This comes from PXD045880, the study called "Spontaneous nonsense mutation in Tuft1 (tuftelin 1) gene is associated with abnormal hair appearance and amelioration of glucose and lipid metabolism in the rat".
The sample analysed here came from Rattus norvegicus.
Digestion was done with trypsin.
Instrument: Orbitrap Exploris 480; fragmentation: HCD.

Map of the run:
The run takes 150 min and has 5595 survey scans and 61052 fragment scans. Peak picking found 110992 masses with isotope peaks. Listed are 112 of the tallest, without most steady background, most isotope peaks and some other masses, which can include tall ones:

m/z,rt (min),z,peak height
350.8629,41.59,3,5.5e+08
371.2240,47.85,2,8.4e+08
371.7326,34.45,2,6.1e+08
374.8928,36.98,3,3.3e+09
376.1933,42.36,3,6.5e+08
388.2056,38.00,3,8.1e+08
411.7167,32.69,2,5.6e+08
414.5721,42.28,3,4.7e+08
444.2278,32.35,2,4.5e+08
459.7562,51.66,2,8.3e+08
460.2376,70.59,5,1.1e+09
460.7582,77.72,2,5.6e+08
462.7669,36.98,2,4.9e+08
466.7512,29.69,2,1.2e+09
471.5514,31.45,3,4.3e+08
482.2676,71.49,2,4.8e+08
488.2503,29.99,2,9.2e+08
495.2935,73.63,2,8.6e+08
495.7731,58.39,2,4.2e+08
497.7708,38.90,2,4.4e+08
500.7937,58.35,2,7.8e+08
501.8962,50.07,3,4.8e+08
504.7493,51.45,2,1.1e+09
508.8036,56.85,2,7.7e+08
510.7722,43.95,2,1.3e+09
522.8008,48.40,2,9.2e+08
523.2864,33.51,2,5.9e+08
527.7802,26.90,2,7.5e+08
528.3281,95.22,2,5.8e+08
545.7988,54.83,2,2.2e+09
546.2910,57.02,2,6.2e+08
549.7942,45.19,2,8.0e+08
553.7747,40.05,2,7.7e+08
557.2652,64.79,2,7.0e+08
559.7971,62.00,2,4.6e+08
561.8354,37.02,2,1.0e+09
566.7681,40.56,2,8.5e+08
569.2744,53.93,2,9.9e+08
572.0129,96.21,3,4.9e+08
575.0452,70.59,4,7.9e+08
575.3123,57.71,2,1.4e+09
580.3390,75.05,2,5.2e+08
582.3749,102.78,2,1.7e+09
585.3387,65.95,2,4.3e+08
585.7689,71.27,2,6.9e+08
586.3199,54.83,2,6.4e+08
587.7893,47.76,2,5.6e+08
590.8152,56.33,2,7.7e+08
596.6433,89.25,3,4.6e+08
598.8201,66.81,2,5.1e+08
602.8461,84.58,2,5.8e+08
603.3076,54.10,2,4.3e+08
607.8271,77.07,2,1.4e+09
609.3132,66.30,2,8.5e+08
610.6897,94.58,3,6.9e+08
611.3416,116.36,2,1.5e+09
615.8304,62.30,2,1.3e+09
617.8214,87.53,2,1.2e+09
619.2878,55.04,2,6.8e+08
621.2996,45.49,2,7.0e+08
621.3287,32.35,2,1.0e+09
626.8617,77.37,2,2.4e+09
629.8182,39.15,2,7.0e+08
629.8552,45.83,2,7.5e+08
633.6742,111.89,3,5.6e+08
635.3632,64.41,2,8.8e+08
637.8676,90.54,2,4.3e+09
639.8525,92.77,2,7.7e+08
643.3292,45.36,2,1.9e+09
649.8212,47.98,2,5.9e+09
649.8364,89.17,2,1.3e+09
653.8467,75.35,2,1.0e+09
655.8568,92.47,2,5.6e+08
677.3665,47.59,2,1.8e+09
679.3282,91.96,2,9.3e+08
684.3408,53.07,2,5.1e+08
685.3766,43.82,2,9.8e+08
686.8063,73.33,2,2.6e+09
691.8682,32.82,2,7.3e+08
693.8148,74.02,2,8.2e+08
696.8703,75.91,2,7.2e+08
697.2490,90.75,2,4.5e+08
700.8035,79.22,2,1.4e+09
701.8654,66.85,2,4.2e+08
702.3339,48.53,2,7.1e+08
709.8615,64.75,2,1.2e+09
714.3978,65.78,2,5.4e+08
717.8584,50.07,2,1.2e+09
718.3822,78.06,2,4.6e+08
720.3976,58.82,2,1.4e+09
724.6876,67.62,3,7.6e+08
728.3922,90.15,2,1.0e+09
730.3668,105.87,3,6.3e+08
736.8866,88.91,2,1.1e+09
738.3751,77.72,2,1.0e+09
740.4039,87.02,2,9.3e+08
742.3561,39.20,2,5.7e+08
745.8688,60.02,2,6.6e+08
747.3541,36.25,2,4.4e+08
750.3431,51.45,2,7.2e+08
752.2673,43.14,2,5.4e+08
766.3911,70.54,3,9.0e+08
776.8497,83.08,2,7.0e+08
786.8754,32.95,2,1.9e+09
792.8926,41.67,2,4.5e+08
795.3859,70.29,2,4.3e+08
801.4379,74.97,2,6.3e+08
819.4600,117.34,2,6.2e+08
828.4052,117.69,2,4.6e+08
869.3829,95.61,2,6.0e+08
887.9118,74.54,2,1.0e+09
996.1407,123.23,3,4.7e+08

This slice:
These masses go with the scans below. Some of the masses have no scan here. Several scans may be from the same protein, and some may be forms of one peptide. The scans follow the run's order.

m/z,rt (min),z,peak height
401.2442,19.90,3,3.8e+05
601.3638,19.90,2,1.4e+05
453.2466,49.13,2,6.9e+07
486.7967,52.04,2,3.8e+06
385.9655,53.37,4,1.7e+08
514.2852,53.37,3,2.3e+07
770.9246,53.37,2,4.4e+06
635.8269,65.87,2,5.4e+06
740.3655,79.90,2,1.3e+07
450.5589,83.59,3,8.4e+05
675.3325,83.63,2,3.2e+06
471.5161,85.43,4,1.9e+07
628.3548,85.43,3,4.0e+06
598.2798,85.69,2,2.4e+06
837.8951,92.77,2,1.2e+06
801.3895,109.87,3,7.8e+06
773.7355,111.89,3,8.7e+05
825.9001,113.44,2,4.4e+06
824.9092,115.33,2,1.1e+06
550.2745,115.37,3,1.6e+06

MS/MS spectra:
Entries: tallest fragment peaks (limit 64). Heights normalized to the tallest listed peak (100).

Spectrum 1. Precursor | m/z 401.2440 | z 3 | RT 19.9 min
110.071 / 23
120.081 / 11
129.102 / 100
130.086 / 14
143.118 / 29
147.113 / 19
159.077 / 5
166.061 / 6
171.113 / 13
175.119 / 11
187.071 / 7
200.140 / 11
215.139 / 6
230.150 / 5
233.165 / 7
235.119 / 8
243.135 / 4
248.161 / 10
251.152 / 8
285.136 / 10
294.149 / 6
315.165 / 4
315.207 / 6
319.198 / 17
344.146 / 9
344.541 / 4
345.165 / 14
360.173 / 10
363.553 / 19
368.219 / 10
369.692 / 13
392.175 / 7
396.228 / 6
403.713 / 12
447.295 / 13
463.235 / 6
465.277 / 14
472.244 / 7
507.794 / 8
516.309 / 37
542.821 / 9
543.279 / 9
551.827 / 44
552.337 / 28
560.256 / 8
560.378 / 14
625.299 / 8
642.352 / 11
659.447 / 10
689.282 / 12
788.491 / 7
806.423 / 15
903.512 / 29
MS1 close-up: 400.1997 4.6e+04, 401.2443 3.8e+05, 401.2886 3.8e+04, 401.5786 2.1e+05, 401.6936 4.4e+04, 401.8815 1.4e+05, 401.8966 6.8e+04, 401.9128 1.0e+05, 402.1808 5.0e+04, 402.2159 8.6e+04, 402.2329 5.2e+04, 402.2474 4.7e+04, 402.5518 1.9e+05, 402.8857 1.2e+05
Assigned peaks: 129.10: y1-H2O; 130.09: y1-NH3; 143.12: a2; 147.11: y1; 171.11: b2; 200.14: internal AK; 230.15: y2-H2O; 248.16: y2; 315.17: internal AKD; 319.20: y3; 344.15: internal DEV; 344.54: y9^3+; 368.22: y10^3+; 396.23: b4-H2O; 447.30: y4; 472.24: internal KDEV; 507.79: y9-NH3^2+; 516.31: y9^2+; 542.82: y10-H2O^2+; 543.28: b5; 551.83: y10^2+; 560.38: y5; 642.35: b6; 659.45: y6; 788.49: y7; 903.51: y8
Best candidate: VAKDEVIKATK
ID confidence: confident
Source protein: 3-alpha-hydroxysteroid dehydrogenase (Akr1c9, P23457)

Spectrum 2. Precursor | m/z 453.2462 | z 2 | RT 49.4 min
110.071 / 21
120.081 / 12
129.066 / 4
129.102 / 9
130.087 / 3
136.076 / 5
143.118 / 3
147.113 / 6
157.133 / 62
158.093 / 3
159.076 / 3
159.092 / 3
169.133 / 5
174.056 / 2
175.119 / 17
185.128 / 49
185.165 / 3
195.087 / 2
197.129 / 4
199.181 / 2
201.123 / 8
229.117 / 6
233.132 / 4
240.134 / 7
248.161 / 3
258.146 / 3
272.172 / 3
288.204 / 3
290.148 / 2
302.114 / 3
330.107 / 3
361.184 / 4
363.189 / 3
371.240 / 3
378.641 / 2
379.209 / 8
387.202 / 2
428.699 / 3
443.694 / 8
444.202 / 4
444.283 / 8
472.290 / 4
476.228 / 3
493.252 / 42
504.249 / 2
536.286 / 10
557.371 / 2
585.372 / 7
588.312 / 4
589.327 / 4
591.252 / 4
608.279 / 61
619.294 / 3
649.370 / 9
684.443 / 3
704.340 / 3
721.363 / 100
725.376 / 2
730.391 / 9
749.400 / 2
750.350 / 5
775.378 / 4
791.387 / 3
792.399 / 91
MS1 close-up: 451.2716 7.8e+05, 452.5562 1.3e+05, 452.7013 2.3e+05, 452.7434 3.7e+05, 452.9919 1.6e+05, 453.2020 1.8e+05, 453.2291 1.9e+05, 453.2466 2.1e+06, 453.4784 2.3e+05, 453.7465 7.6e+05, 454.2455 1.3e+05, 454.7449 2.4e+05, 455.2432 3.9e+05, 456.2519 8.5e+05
Assigned peaks: 120.08: Imm-F; 157.13: a2; 158.09: y1-NH3; 175.12: y1; 185.13: b2; 201.12: internal ID-CO; 229.12: internal ID; 361.18: y6^2+; 379.21: y3; 476.23: y4-NH3; 493.25: y4; 591.25: y5-NH3; 608.28: y5; 704.34: y6-NH3; 721.36: y6; 775.38: y7-NH3; 792.40: y7
Best candidate: IAIDNGFR
ID confidence: confident
Source protein: 3-alpha-hydroxysteroid dehydrogenase (Akr1c9, P23457)

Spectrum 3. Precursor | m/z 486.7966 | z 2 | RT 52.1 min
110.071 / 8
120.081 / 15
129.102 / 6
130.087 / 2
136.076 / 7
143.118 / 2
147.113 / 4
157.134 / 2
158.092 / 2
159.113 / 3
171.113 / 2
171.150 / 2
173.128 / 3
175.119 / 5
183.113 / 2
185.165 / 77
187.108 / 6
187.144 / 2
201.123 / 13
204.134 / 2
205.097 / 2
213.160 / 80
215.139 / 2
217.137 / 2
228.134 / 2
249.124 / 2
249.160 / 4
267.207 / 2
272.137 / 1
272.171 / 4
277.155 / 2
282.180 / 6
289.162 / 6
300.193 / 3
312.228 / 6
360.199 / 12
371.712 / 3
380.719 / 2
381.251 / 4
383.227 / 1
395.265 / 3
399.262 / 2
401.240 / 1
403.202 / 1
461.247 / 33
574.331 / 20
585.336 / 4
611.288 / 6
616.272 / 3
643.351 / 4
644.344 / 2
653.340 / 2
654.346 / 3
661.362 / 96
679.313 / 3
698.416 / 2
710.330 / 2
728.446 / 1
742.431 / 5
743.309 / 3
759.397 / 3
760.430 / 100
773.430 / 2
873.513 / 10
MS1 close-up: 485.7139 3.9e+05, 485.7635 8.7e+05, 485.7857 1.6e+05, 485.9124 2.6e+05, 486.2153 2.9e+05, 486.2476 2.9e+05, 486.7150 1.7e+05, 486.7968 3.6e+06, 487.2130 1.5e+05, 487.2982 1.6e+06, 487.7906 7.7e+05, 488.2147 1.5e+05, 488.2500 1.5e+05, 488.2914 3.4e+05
Assigned peaks: 158.09: y1-NH3; 159.11: internal VS-CO; 173.13: internal SL-CO; 175.12: y1; 183.11: internal SL-H2O; 185.17: a2; 187.11: internal VS; 187.14: internal LT-CO; 201.12: internal SL; 213.16: b2; 215.14: internal LT; 272.14: y3-NH3; 282.18: internal LVS-H2O; 289.16: y3; 300.19: internal LVS; 312.23: b3; 360.20: y4; 371.71: y8-H2O^2+; 380.72: y8^2+; 381.25: b4-H2O; 399.26: b4; 401.24: internal VSLT; 461.25: y5; 574.33: y6; 643.35: y7-H2O; 661.36: y7; 760.43: y8; 873.51: y9
Best candidate: VLVSLTAGGR
ID confidence: confident
Source protein: Annexin A4 (Anxa4, P55260)

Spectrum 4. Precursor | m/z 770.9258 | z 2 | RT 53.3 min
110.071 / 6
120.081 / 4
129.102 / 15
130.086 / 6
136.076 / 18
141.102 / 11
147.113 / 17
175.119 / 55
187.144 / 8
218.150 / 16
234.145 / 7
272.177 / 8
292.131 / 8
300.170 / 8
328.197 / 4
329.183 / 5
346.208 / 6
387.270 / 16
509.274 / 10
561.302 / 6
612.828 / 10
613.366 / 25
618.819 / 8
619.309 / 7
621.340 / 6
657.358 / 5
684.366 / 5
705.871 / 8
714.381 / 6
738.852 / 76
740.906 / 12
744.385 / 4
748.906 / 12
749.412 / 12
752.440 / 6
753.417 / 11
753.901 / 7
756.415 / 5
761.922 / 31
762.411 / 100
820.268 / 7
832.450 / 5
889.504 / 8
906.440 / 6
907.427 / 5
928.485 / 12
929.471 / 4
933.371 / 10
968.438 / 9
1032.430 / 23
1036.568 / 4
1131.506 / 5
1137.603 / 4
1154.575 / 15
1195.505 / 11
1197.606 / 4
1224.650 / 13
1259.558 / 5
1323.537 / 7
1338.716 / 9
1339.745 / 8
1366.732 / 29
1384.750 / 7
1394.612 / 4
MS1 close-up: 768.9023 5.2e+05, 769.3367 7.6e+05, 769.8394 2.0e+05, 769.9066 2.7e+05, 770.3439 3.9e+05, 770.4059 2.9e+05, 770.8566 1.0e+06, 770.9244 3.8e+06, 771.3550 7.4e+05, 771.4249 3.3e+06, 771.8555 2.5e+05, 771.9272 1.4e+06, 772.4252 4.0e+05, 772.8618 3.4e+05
Assigned peaks: 110.07: Imm-H; 120.08: Imm-F; 175.12: y1; 272.18: a2; 300.17: b2; 387.27: y3; 612.83: y10-NH3^2+; 613.37: y5; 621.34: y10^2+; 705.87: y11-NH3^2+; 714.38: y11^2+; 752.44: y6-NH3; 761.92: prec-H2O^2+; 762.41: prec-NH3^2+; 889.50: y7-NH3; 928.49: b7; 1036.57: y8-NH3; 1154.58: b9; 1224.65: y10-NH3; 1366.73: b11
Best candidate: LWSTFHRPELVR
ID confidence: fairly confident
Source protein: 3-alpha-hydroxysteroid dehydrogenase (Akr1c9, P23457)

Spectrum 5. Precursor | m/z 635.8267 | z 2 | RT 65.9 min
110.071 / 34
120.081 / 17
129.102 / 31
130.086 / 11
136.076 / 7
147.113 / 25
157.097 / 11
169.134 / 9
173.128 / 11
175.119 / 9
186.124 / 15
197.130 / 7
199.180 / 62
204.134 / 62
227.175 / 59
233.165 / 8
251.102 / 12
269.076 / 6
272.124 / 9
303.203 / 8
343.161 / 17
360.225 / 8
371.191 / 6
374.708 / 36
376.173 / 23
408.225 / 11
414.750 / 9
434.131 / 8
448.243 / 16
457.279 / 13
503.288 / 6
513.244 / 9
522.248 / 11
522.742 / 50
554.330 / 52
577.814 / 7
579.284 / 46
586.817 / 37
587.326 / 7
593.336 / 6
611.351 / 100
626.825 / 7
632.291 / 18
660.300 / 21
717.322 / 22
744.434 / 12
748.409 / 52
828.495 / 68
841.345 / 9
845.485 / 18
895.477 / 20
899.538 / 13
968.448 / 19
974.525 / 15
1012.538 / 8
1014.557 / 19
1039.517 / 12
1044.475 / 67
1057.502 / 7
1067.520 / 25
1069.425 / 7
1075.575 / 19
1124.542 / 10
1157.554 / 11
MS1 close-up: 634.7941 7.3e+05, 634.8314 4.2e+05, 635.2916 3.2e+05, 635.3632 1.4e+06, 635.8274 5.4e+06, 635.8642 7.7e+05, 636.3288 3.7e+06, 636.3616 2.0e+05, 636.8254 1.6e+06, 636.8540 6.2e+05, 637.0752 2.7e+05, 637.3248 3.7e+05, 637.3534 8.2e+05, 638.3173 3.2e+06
Assigned peaks: 110.07: Imm-H; 120.08: Imm-F; 129.10: y1-H2O; 130.09: y1-NH3; 147.11: y1; 157.10: internal GV; 186.12: y2-H2O; 199.18: a2; 204.13: y2; 227.18: b2; 303.20: y3; 360.23: y4; 374.71: y8^2+; 376.17: b3; 408.23: internal PPGVG; 434.13: internal C(+45.99)FH; 448.24: y9^2+; 457.28: y5; 522.74: y10^2+; 554.33: y6; 579.28: y11^2+; 611.35: y7; 626.83: prec-H2O^2+; 660.30: b5; 717.32: b6; 748.41: y8; 895.48: y9; 968.45: b9; 1039.52: a10; 1044.48: y10; 1067.52: b10; 1124.54: b11; 1157.55: y11
Best candidate: ILC(+45.99)FHGPPGVGK
ID confidence: confident
Source protein: Lon protease homolog, mitochondrial (Lonp1, Q924S5)

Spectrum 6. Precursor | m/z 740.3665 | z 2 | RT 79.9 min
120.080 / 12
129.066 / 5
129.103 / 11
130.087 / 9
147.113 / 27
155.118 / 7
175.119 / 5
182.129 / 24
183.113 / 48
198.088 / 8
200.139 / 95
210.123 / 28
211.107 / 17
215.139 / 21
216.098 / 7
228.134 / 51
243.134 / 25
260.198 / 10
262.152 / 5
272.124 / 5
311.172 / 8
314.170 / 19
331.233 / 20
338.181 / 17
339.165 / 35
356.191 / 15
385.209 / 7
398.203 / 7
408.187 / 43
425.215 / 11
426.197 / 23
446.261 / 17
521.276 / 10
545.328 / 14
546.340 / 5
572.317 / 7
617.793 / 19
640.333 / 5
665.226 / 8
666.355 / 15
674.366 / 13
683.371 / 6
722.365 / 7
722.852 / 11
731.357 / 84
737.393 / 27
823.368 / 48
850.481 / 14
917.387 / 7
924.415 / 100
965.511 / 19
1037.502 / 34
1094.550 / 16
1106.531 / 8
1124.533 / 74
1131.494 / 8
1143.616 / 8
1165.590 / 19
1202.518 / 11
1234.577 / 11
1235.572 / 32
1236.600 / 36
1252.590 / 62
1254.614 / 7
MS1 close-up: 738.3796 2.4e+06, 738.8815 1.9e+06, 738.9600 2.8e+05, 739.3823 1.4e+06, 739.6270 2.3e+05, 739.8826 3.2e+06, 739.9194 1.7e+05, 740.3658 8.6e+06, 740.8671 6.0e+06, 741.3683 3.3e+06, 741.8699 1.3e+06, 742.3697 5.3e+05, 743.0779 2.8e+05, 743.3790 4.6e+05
Assigned peaks: 129.10: y1-H2O; 130.09: y1-NH3; 147.11: y1; 198.09: internal QS-H2O; 200.14: a2; 210.12: b2-H2O; 211.11: b2-NH3; 215.14: internal LT; 216.10: internal QS; 228.13: b2; 260.20: y2; 331.23: y3; 338.18: b3-H2O; 339.17: b3-NH3; 356.19: b3; 425.22: b4-H2O; 426.20: b4-NH3; 446.26: y4; 545.33: y5; 617.79: y11-H2O^2+; 640.33: b6-NH3; 674.37: y6; 731.36: prec-H2O^2+; 823.37: y7; 917.39: b8-H2O; 924.42: y8; 1037.50: y9; 1106.53: y10-H2O; 1124.53: y10; 1202.52: b11-H2O; 1234.58: y11-H2O; 1235.57: y11-NH3; 1252.59: y11
Best candidate: QVQSLTC(+45.99)EVDALK
ID confidence: confident
Source protein: Vimentin (Vim, P31000)
Another precursor seems to contribute: LEAAEDIAYQLSR, 2+, precursor 739.88. Ions: 175.12: y1; 243.13: b2; 262.15: y2; 314.17: b3; 385.21: b4; 666.36: y5; 737.39: y6; 850.48: y7; 965.51: y8; 1094.55: y9; 1165.59: y10

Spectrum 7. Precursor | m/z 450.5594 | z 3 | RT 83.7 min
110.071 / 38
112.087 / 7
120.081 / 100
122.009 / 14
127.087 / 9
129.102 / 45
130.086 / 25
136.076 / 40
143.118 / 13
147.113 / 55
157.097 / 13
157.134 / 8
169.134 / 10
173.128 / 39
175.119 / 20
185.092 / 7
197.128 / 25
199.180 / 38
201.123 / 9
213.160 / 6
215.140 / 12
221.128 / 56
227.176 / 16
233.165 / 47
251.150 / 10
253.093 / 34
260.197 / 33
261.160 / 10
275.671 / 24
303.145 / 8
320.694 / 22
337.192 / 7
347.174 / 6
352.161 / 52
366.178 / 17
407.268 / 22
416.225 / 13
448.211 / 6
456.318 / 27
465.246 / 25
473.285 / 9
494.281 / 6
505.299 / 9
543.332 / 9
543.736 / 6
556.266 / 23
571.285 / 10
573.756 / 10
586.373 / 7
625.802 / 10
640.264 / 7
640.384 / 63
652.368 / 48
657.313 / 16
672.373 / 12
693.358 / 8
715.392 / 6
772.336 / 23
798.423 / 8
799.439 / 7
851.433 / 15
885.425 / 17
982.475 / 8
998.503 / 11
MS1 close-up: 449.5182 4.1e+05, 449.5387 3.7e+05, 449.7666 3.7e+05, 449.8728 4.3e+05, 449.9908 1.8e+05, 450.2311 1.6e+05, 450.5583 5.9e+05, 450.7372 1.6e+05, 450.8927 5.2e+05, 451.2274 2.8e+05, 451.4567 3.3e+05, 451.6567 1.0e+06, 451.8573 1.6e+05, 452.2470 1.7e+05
Assigned peaks: 110.07: Imm-H; 120.08: Imm-F; 129.10: y1-H2O; 130.09: y1-NH3; 147.11: y1; 260.20: y2; 352.16: b3; 366.18: internal DHI; 407.27: y3; 465.25: b4; 556.27: y4; 625.80: y10^2+; 657.31: y5; 693.36: b6; 772.34: y6; 885.43: y7; 998.50: y8
Best candidate: VDHIIDTC(+45.99)FLK
ID confidence: confident
Source protein: Cullin-4B (Cul4b, A6JMK5)

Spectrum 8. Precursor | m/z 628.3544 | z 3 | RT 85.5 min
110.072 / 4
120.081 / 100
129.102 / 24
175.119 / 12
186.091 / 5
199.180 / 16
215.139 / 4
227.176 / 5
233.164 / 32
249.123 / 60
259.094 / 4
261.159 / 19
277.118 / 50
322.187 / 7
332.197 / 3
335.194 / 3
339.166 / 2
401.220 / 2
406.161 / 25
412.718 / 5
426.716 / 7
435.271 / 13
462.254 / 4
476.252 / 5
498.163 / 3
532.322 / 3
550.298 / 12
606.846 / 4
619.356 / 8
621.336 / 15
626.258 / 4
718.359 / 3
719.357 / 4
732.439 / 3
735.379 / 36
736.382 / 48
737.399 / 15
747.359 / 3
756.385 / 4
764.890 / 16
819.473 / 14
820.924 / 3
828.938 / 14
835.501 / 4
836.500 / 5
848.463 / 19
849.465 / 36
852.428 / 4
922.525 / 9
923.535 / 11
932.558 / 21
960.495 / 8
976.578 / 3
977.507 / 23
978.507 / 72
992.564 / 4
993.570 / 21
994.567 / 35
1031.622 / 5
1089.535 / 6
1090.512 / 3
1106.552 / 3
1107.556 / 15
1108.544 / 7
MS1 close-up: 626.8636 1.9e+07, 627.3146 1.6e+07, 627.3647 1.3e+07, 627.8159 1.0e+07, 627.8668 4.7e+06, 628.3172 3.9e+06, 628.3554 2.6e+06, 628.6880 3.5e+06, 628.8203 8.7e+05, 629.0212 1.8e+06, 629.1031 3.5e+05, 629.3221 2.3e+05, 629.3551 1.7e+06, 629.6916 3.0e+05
Assigned peaks: 110.07: Imm-H; 120.08: Imm-F; 175.12: y1; 199.18: a2; 227.18: b2; 426.72: b7^2+; 476.25: b8^2+; 532.32: y4; 619.36: y5; 732.44: y6; 756.39: y13-NH3^2+; 764.89: y13^2+; 819.47: y7; 828.94: y14^2+; 852.43: b7; 932.56: y8; 1031.62: y9
Best candidate: IIKPC(+45.99)NHVLSLSFPIR
ID confidence: confident
Source protein: Glutamate dehydrogenase 1, mitochondrial (Glud1, P10860)

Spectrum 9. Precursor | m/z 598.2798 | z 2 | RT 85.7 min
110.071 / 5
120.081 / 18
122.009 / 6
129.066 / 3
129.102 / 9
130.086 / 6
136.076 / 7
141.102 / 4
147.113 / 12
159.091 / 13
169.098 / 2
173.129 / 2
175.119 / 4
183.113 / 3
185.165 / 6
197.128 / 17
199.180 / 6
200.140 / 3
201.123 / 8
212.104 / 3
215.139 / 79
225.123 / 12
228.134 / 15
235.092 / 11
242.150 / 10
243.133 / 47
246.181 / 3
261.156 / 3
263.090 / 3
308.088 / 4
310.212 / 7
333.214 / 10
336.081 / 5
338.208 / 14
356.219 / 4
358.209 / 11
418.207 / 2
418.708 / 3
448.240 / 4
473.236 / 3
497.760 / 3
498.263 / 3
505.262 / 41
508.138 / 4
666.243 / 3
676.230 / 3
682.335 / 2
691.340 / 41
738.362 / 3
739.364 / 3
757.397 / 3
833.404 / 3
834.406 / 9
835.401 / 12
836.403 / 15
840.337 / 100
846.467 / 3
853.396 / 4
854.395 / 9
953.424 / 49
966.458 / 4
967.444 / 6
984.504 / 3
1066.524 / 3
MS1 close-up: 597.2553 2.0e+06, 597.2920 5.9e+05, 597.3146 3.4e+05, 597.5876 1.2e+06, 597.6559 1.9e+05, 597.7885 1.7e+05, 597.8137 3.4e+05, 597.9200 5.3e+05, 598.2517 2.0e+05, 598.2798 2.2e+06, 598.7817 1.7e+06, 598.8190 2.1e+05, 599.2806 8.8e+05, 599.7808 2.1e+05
Assigned peaks: 129.10: y1-H2O; 130.09: y1-NH3; 147.11: y1; 159.09: Imm-W; 215.14: a2; 225.12: b2-H2O; 235.09: internal IC(+45.99)-CO; 243.13: b2; 246.18: y2; 263.09: internal IC(+45.99); 308.09: internal C(+45.99)W-CO; 333.21: y3; 336.08: internal C(+45.99)W; 338.21: b3-H2O; 356.22: b3; 448.24: y4; 505.26: y5; 691.34: y6; 840.34: y7; 953.42: y8
Best candidate: ELIC(+45.99)WGDSVK
ID confidence: confident
Source protein: Glycogen debranching enzyme (Agl, A6HVA9)

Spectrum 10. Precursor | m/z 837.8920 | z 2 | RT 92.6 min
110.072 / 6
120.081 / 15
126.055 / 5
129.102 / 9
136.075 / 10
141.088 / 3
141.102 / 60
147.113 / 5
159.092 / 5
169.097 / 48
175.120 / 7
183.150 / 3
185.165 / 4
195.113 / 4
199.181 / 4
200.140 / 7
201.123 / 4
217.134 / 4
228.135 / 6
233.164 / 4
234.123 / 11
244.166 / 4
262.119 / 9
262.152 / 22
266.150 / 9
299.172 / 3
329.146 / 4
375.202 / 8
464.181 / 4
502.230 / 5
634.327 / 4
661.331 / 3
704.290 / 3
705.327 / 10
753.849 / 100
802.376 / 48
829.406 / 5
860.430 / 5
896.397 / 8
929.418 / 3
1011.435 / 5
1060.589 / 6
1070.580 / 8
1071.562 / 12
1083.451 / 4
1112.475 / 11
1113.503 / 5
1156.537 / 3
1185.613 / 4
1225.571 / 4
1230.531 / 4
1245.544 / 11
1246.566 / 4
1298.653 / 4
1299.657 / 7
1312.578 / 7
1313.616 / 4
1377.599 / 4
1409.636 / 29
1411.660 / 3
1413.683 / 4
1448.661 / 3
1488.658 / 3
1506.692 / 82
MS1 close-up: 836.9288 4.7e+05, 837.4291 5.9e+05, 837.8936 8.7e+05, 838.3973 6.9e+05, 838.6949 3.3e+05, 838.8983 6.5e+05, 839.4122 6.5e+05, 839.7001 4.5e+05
Assigned peaks: 141.10: a2; 169.10: b2; 175.12: y1; 195.11: internal PP; 201.12: internal SL; 262.15: y2; 266.15: b3; 705.33: y13^2+; 753.85: y14^2+; 802.38: y15^2+; 896.40: y8; 1011.44: y9; 1112.48: y10; 1225.57: y11; 1312.58: y12; 1409.64: y13; 1506.69: y14
Best candidate: APPPSLTDC(+45.99)IGTVDSR
ID confidence: confident
Source protein: Charged multivesicular body protein 5 (Chmp5, Q4QQV8)
Another precursor seems to contribute: NIAFFSTNC(+45.99)VEGTAR, 2+, precursor 838.38. Ions: 228.14: b2; 299.17: b3; 1083.45: y10; 1230.53: y11; 1377.60: y12

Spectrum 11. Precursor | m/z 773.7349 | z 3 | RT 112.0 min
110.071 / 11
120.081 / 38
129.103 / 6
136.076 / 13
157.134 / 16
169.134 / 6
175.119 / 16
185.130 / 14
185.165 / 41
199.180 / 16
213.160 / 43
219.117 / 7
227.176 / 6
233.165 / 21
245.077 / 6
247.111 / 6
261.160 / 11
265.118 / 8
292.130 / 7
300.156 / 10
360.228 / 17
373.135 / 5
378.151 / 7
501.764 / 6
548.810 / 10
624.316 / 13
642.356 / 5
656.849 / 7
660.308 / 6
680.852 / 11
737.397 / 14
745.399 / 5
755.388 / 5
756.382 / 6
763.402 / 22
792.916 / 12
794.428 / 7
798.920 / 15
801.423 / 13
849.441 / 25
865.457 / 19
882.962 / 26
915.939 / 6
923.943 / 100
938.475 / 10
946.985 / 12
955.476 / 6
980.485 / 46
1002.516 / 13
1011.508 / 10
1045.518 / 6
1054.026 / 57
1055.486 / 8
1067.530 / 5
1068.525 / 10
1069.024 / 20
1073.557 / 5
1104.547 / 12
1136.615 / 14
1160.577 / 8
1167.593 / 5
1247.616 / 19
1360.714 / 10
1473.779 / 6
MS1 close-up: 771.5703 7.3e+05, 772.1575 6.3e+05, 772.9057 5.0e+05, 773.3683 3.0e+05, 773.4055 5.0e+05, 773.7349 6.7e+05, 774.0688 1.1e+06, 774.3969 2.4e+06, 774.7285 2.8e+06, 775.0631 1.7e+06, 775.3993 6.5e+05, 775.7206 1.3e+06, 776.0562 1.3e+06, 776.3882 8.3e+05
Assigned peaks: 120.08: Imm-F; 175.12: y1; 185.17: a2; 213.16: b2; 233.17: internal LF-CO; 261.16: internal LF; 360.23: b3; 548.81: y9^2+; 656.85: y11^2+; 763.40: y13^2+; 798.92: y14^2+; 849.44: y15^2+; 865.46: y7-NH3; 923.94: y16^2+; 980.49: y17^2+; 1054.03: y18^2+
Best candidate: VLFIC(+45.99)TANVTDTIPEPLRDR
ID confidence: fairly confident
Source protein: Lon protease homolog, mitochondrial (Lonp1, Q924S5)

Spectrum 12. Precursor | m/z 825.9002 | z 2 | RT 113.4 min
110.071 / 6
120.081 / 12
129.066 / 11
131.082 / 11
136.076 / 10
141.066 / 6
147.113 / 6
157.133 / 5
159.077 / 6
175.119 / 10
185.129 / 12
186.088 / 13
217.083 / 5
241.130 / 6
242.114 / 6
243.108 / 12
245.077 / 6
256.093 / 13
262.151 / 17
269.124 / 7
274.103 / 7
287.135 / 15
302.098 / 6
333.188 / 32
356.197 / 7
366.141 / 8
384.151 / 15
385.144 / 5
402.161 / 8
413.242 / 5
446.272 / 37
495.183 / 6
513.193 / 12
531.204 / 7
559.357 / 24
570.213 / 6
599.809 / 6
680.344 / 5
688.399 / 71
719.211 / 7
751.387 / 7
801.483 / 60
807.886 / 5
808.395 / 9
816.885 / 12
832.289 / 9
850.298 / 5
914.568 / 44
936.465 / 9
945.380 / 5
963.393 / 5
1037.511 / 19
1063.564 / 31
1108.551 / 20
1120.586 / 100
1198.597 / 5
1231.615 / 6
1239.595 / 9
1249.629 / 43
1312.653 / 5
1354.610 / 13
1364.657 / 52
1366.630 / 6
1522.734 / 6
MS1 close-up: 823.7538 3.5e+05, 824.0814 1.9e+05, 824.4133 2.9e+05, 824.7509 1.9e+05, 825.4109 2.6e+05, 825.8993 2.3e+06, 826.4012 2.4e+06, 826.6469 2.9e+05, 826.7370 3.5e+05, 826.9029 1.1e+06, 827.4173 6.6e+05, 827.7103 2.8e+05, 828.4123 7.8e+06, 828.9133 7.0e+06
Assigned peaks: 129.07: b2; 131.08: internal GT-CO; 141.07: internal GT-H2O; 157.13: internal LA-CO; 159.08: internal GT; 175.12: y1; 185.13: internal LA; 186.09: b3; 217.08: internal TD; 245.08: internal DE; 256.09: internal GTD-H2O; 262.15: y2; 269.12: b4-H2O; 274.10: internal GTD; 287.14: b4; 302.10: internal DEG; 333.19: y3; 384.15: b5-H2O; 402.16: b5; 446.27: y4; 513.19: b6-H2O; 531.20: b6; 559.36: y5; 570.21: b7-H2O; 688.40: y6; 719.21: b8-H2O; 801.48: y7; 816.89: prec-H2O^2+; 832.29: b9-H2O; 914.57: y8; 945.38: b10-H2O; 963.39: b10; 1063.56: y9; 1120.59: y10; 1231.62: y11-H2O; 1249.63: y11; 1364.66: y12; 1522.73: y14
Best candidate: GAGTDEGC(+45.99)LIEILASR
ID confidence: confident
Source protein: Annexin A4 (Anxa4, P55260)

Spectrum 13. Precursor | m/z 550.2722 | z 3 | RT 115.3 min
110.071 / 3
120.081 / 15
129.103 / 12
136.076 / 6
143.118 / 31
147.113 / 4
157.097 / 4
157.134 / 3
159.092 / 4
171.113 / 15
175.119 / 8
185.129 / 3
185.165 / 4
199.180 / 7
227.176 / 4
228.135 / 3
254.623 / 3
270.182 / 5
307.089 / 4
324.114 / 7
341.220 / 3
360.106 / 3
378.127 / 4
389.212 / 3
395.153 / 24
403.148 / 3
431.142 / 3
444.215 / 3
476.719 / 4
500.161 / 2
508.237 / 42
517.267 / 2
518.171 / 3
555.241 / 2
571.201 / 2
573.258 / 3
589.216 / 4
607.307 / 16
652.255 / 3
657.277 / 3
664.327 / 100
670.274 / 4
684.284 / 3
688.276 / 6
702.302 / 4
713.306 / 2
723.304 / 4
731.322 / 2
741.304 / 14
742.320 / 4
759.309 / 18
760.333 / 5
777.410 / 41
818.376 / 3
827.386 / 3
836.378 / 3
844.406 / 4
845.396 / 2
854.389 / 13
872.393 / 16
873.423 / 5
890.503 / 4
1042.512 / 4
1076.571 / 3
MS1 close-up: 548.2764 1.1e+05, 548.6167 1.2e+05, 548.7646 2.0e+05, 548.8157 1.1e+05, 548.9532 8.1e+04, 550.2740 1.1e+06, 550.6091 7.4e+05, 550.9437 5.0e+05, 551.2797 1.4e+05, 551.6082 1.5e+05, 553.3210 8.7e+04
Assigned peaks: 129.10: internal GV-CO; 143.12: a2; 157.10: internal GV; 157.13: internal AI-CO; 171.11: b2; 175.12: y1; 185.13: internal AI; 199.18: internal II-CO; 227.18: internal II; 228.14: b3; 254.62: y4^2+; 270.18: internal IGV; 307.09: y2-NH3; 324.11: y2; 341.22: internal GVLA; 360.11: internal DED; 378.13: y3-NH3; 389.21: y7^2+; 395.15: y3; 403.15: internal GTDE; 431.14: internal DEDA; 444.22: b5; 508.24: y4; 555.24: b6-H2O; 573.26: b6; 607.31: y5; 664.33: y6; 670.27: b7-H2O; 688.28: b7; 731.32: a8; 741.30: b8-H2O; 759.31: b8; 777.41: y7; 844.41: a9; 854.39: b9-H2O; 872.39: b9; 890.50: y8; 1042.51: b11; 1076.57: y10
Best candidate: GLGTDEDAIIGVLAC(+45.99)R
ID confidence: confident
Source protein: Annexin A4 (Anxa4, P55260)

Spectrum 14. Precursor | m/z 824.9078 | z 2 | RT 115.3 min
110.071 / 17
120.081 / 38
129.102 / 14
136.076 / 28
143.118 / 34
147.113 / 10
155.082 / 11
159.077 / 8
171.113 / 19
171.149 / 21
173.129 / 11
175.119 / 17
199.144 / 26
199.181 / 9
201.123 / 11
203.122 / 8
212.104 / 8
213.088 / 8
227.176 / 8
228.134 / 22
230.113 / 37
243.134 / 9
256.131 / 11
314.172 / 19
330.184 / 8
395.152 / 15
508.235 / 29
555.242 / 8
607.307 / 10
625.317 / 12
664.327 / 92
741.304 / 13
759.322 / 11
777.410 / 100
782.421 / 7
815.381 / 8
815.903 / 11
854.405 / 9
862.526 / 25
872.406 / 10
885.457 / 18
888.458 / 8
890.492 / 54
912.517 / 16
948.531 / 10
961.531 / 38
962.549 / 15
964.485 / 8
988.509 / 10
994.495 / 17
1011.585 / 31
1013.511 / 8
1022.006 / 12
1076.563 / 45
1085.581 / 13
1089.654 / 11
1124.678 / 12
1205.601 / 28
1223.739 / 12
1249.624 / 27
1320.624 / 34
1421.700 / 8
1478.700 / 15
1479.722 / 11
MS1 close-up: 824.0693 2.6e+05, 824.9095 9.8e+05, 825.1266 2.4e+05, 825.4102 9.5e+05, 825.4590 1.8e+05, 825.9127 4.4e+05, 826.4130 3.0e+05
The same neutral mass as scan 13, in a different charge state and at about the same time. The peaks in common include that scan's y1, y3, y4, y5, y6, y7, y8 and y10.
Assigned peaks: 143.12: a2; 159.08: internal GT; 171.11: b2; 175.12: y1; 199.18: internal II-CO; 227.18: internal II; 228.13: b3; 395.15: y3; 508.24: y4; 555.24: b6-H2O; 607.31: y5; 664.33: y6; 741.30: b8-H2O; 759.32: b8; 777.41: y7; 815.90: prec-H2O^2+; 872.41: b9; 890.49: y8; 961.53: y9; 1076.56: y10; 1205.60: y11; 1320.62: y12; 1478.70: y14
Best candidate: GLGTDEDAIIGVLAC(+45.99)R
ID confidence: confident
Source protein: Annexin A4 (Anxa4, P55260)

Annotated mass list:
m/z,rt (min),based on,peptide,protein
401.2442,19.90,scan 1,VAKDEVIKATK,Akr1c9
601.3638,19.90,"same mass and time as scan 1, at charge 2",VAKDEVIKATK,Akr1c9
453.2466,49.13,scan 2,IAIDNGFR,Akr1c9
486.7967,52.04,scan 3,VLVSLTAGGR,Anxa4
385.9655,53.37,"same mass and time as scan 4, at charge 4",LWSTFHRPELVR,Akr1c9
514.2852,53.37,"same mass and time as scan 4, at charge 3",LWSTFHRPELVR,Akr1c9
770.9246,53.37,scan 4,LWSTFHRPELVR,Akr1c9
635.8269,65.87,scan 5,ILC(+45.99)FHGPPGVGK,Lonp1
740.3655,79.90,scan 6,QVQSLTC(+45.99)EVDALK,Vim
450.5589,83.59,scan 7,VDHIIDTC(+45.99)FLK,Cul4b
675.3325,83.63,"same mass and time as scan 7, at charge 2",VDHIIDTC(+45.99)FLK,Cul4b
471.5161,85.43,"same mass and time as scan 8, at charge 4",IIKPC(+45.99)NHVLSLSFPIR,Glud1
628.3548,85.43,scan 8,IIKPC(+45.99)NHVLSLSFPIR,Glud1
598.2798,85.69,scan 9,ELIC(+45.99)WGDSVK,Agl
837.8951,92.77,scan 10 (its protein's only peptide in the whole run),APPPSLTDC(+45.99)IGTVDSR,Chmp5 (rests on one peptide)
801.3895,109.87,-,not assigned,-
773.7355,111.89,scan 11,VLFIC(+45.99)TANVTDTIPEPLRDR,Lonp1
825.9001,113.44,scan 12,GAGTDEGC(+45.99)LIEILASR,Anxa4
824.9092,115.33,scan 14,GLGTDEDAIIGVLAC(+45.99)R,Anxa4
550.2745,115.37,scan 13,GLGTDEDAIIGVLAC(+45.99)R,Anxa4

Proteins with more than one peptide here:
- Scans 1, 2 and 4: 3 peptides of 3-alpha-hydroxysteroid dehydrogenase (Akr1c9, P23457). These scans cover residues 29-47 and 85-96 of its 322 residues.
- Scans 3, 12, 13 and 14: 3 peptides of Annexin A4 (Anxa4, P55260). These scans cover residues 29-44, 101-116 and 151-160 of its 319 residues.
- Scans 5 and 11: 2 peptides of Lon protease homolog, mitochondrial (Lonp1, Q924S5). These scans cover residues 508-519 and 623-642 of its 950 residues.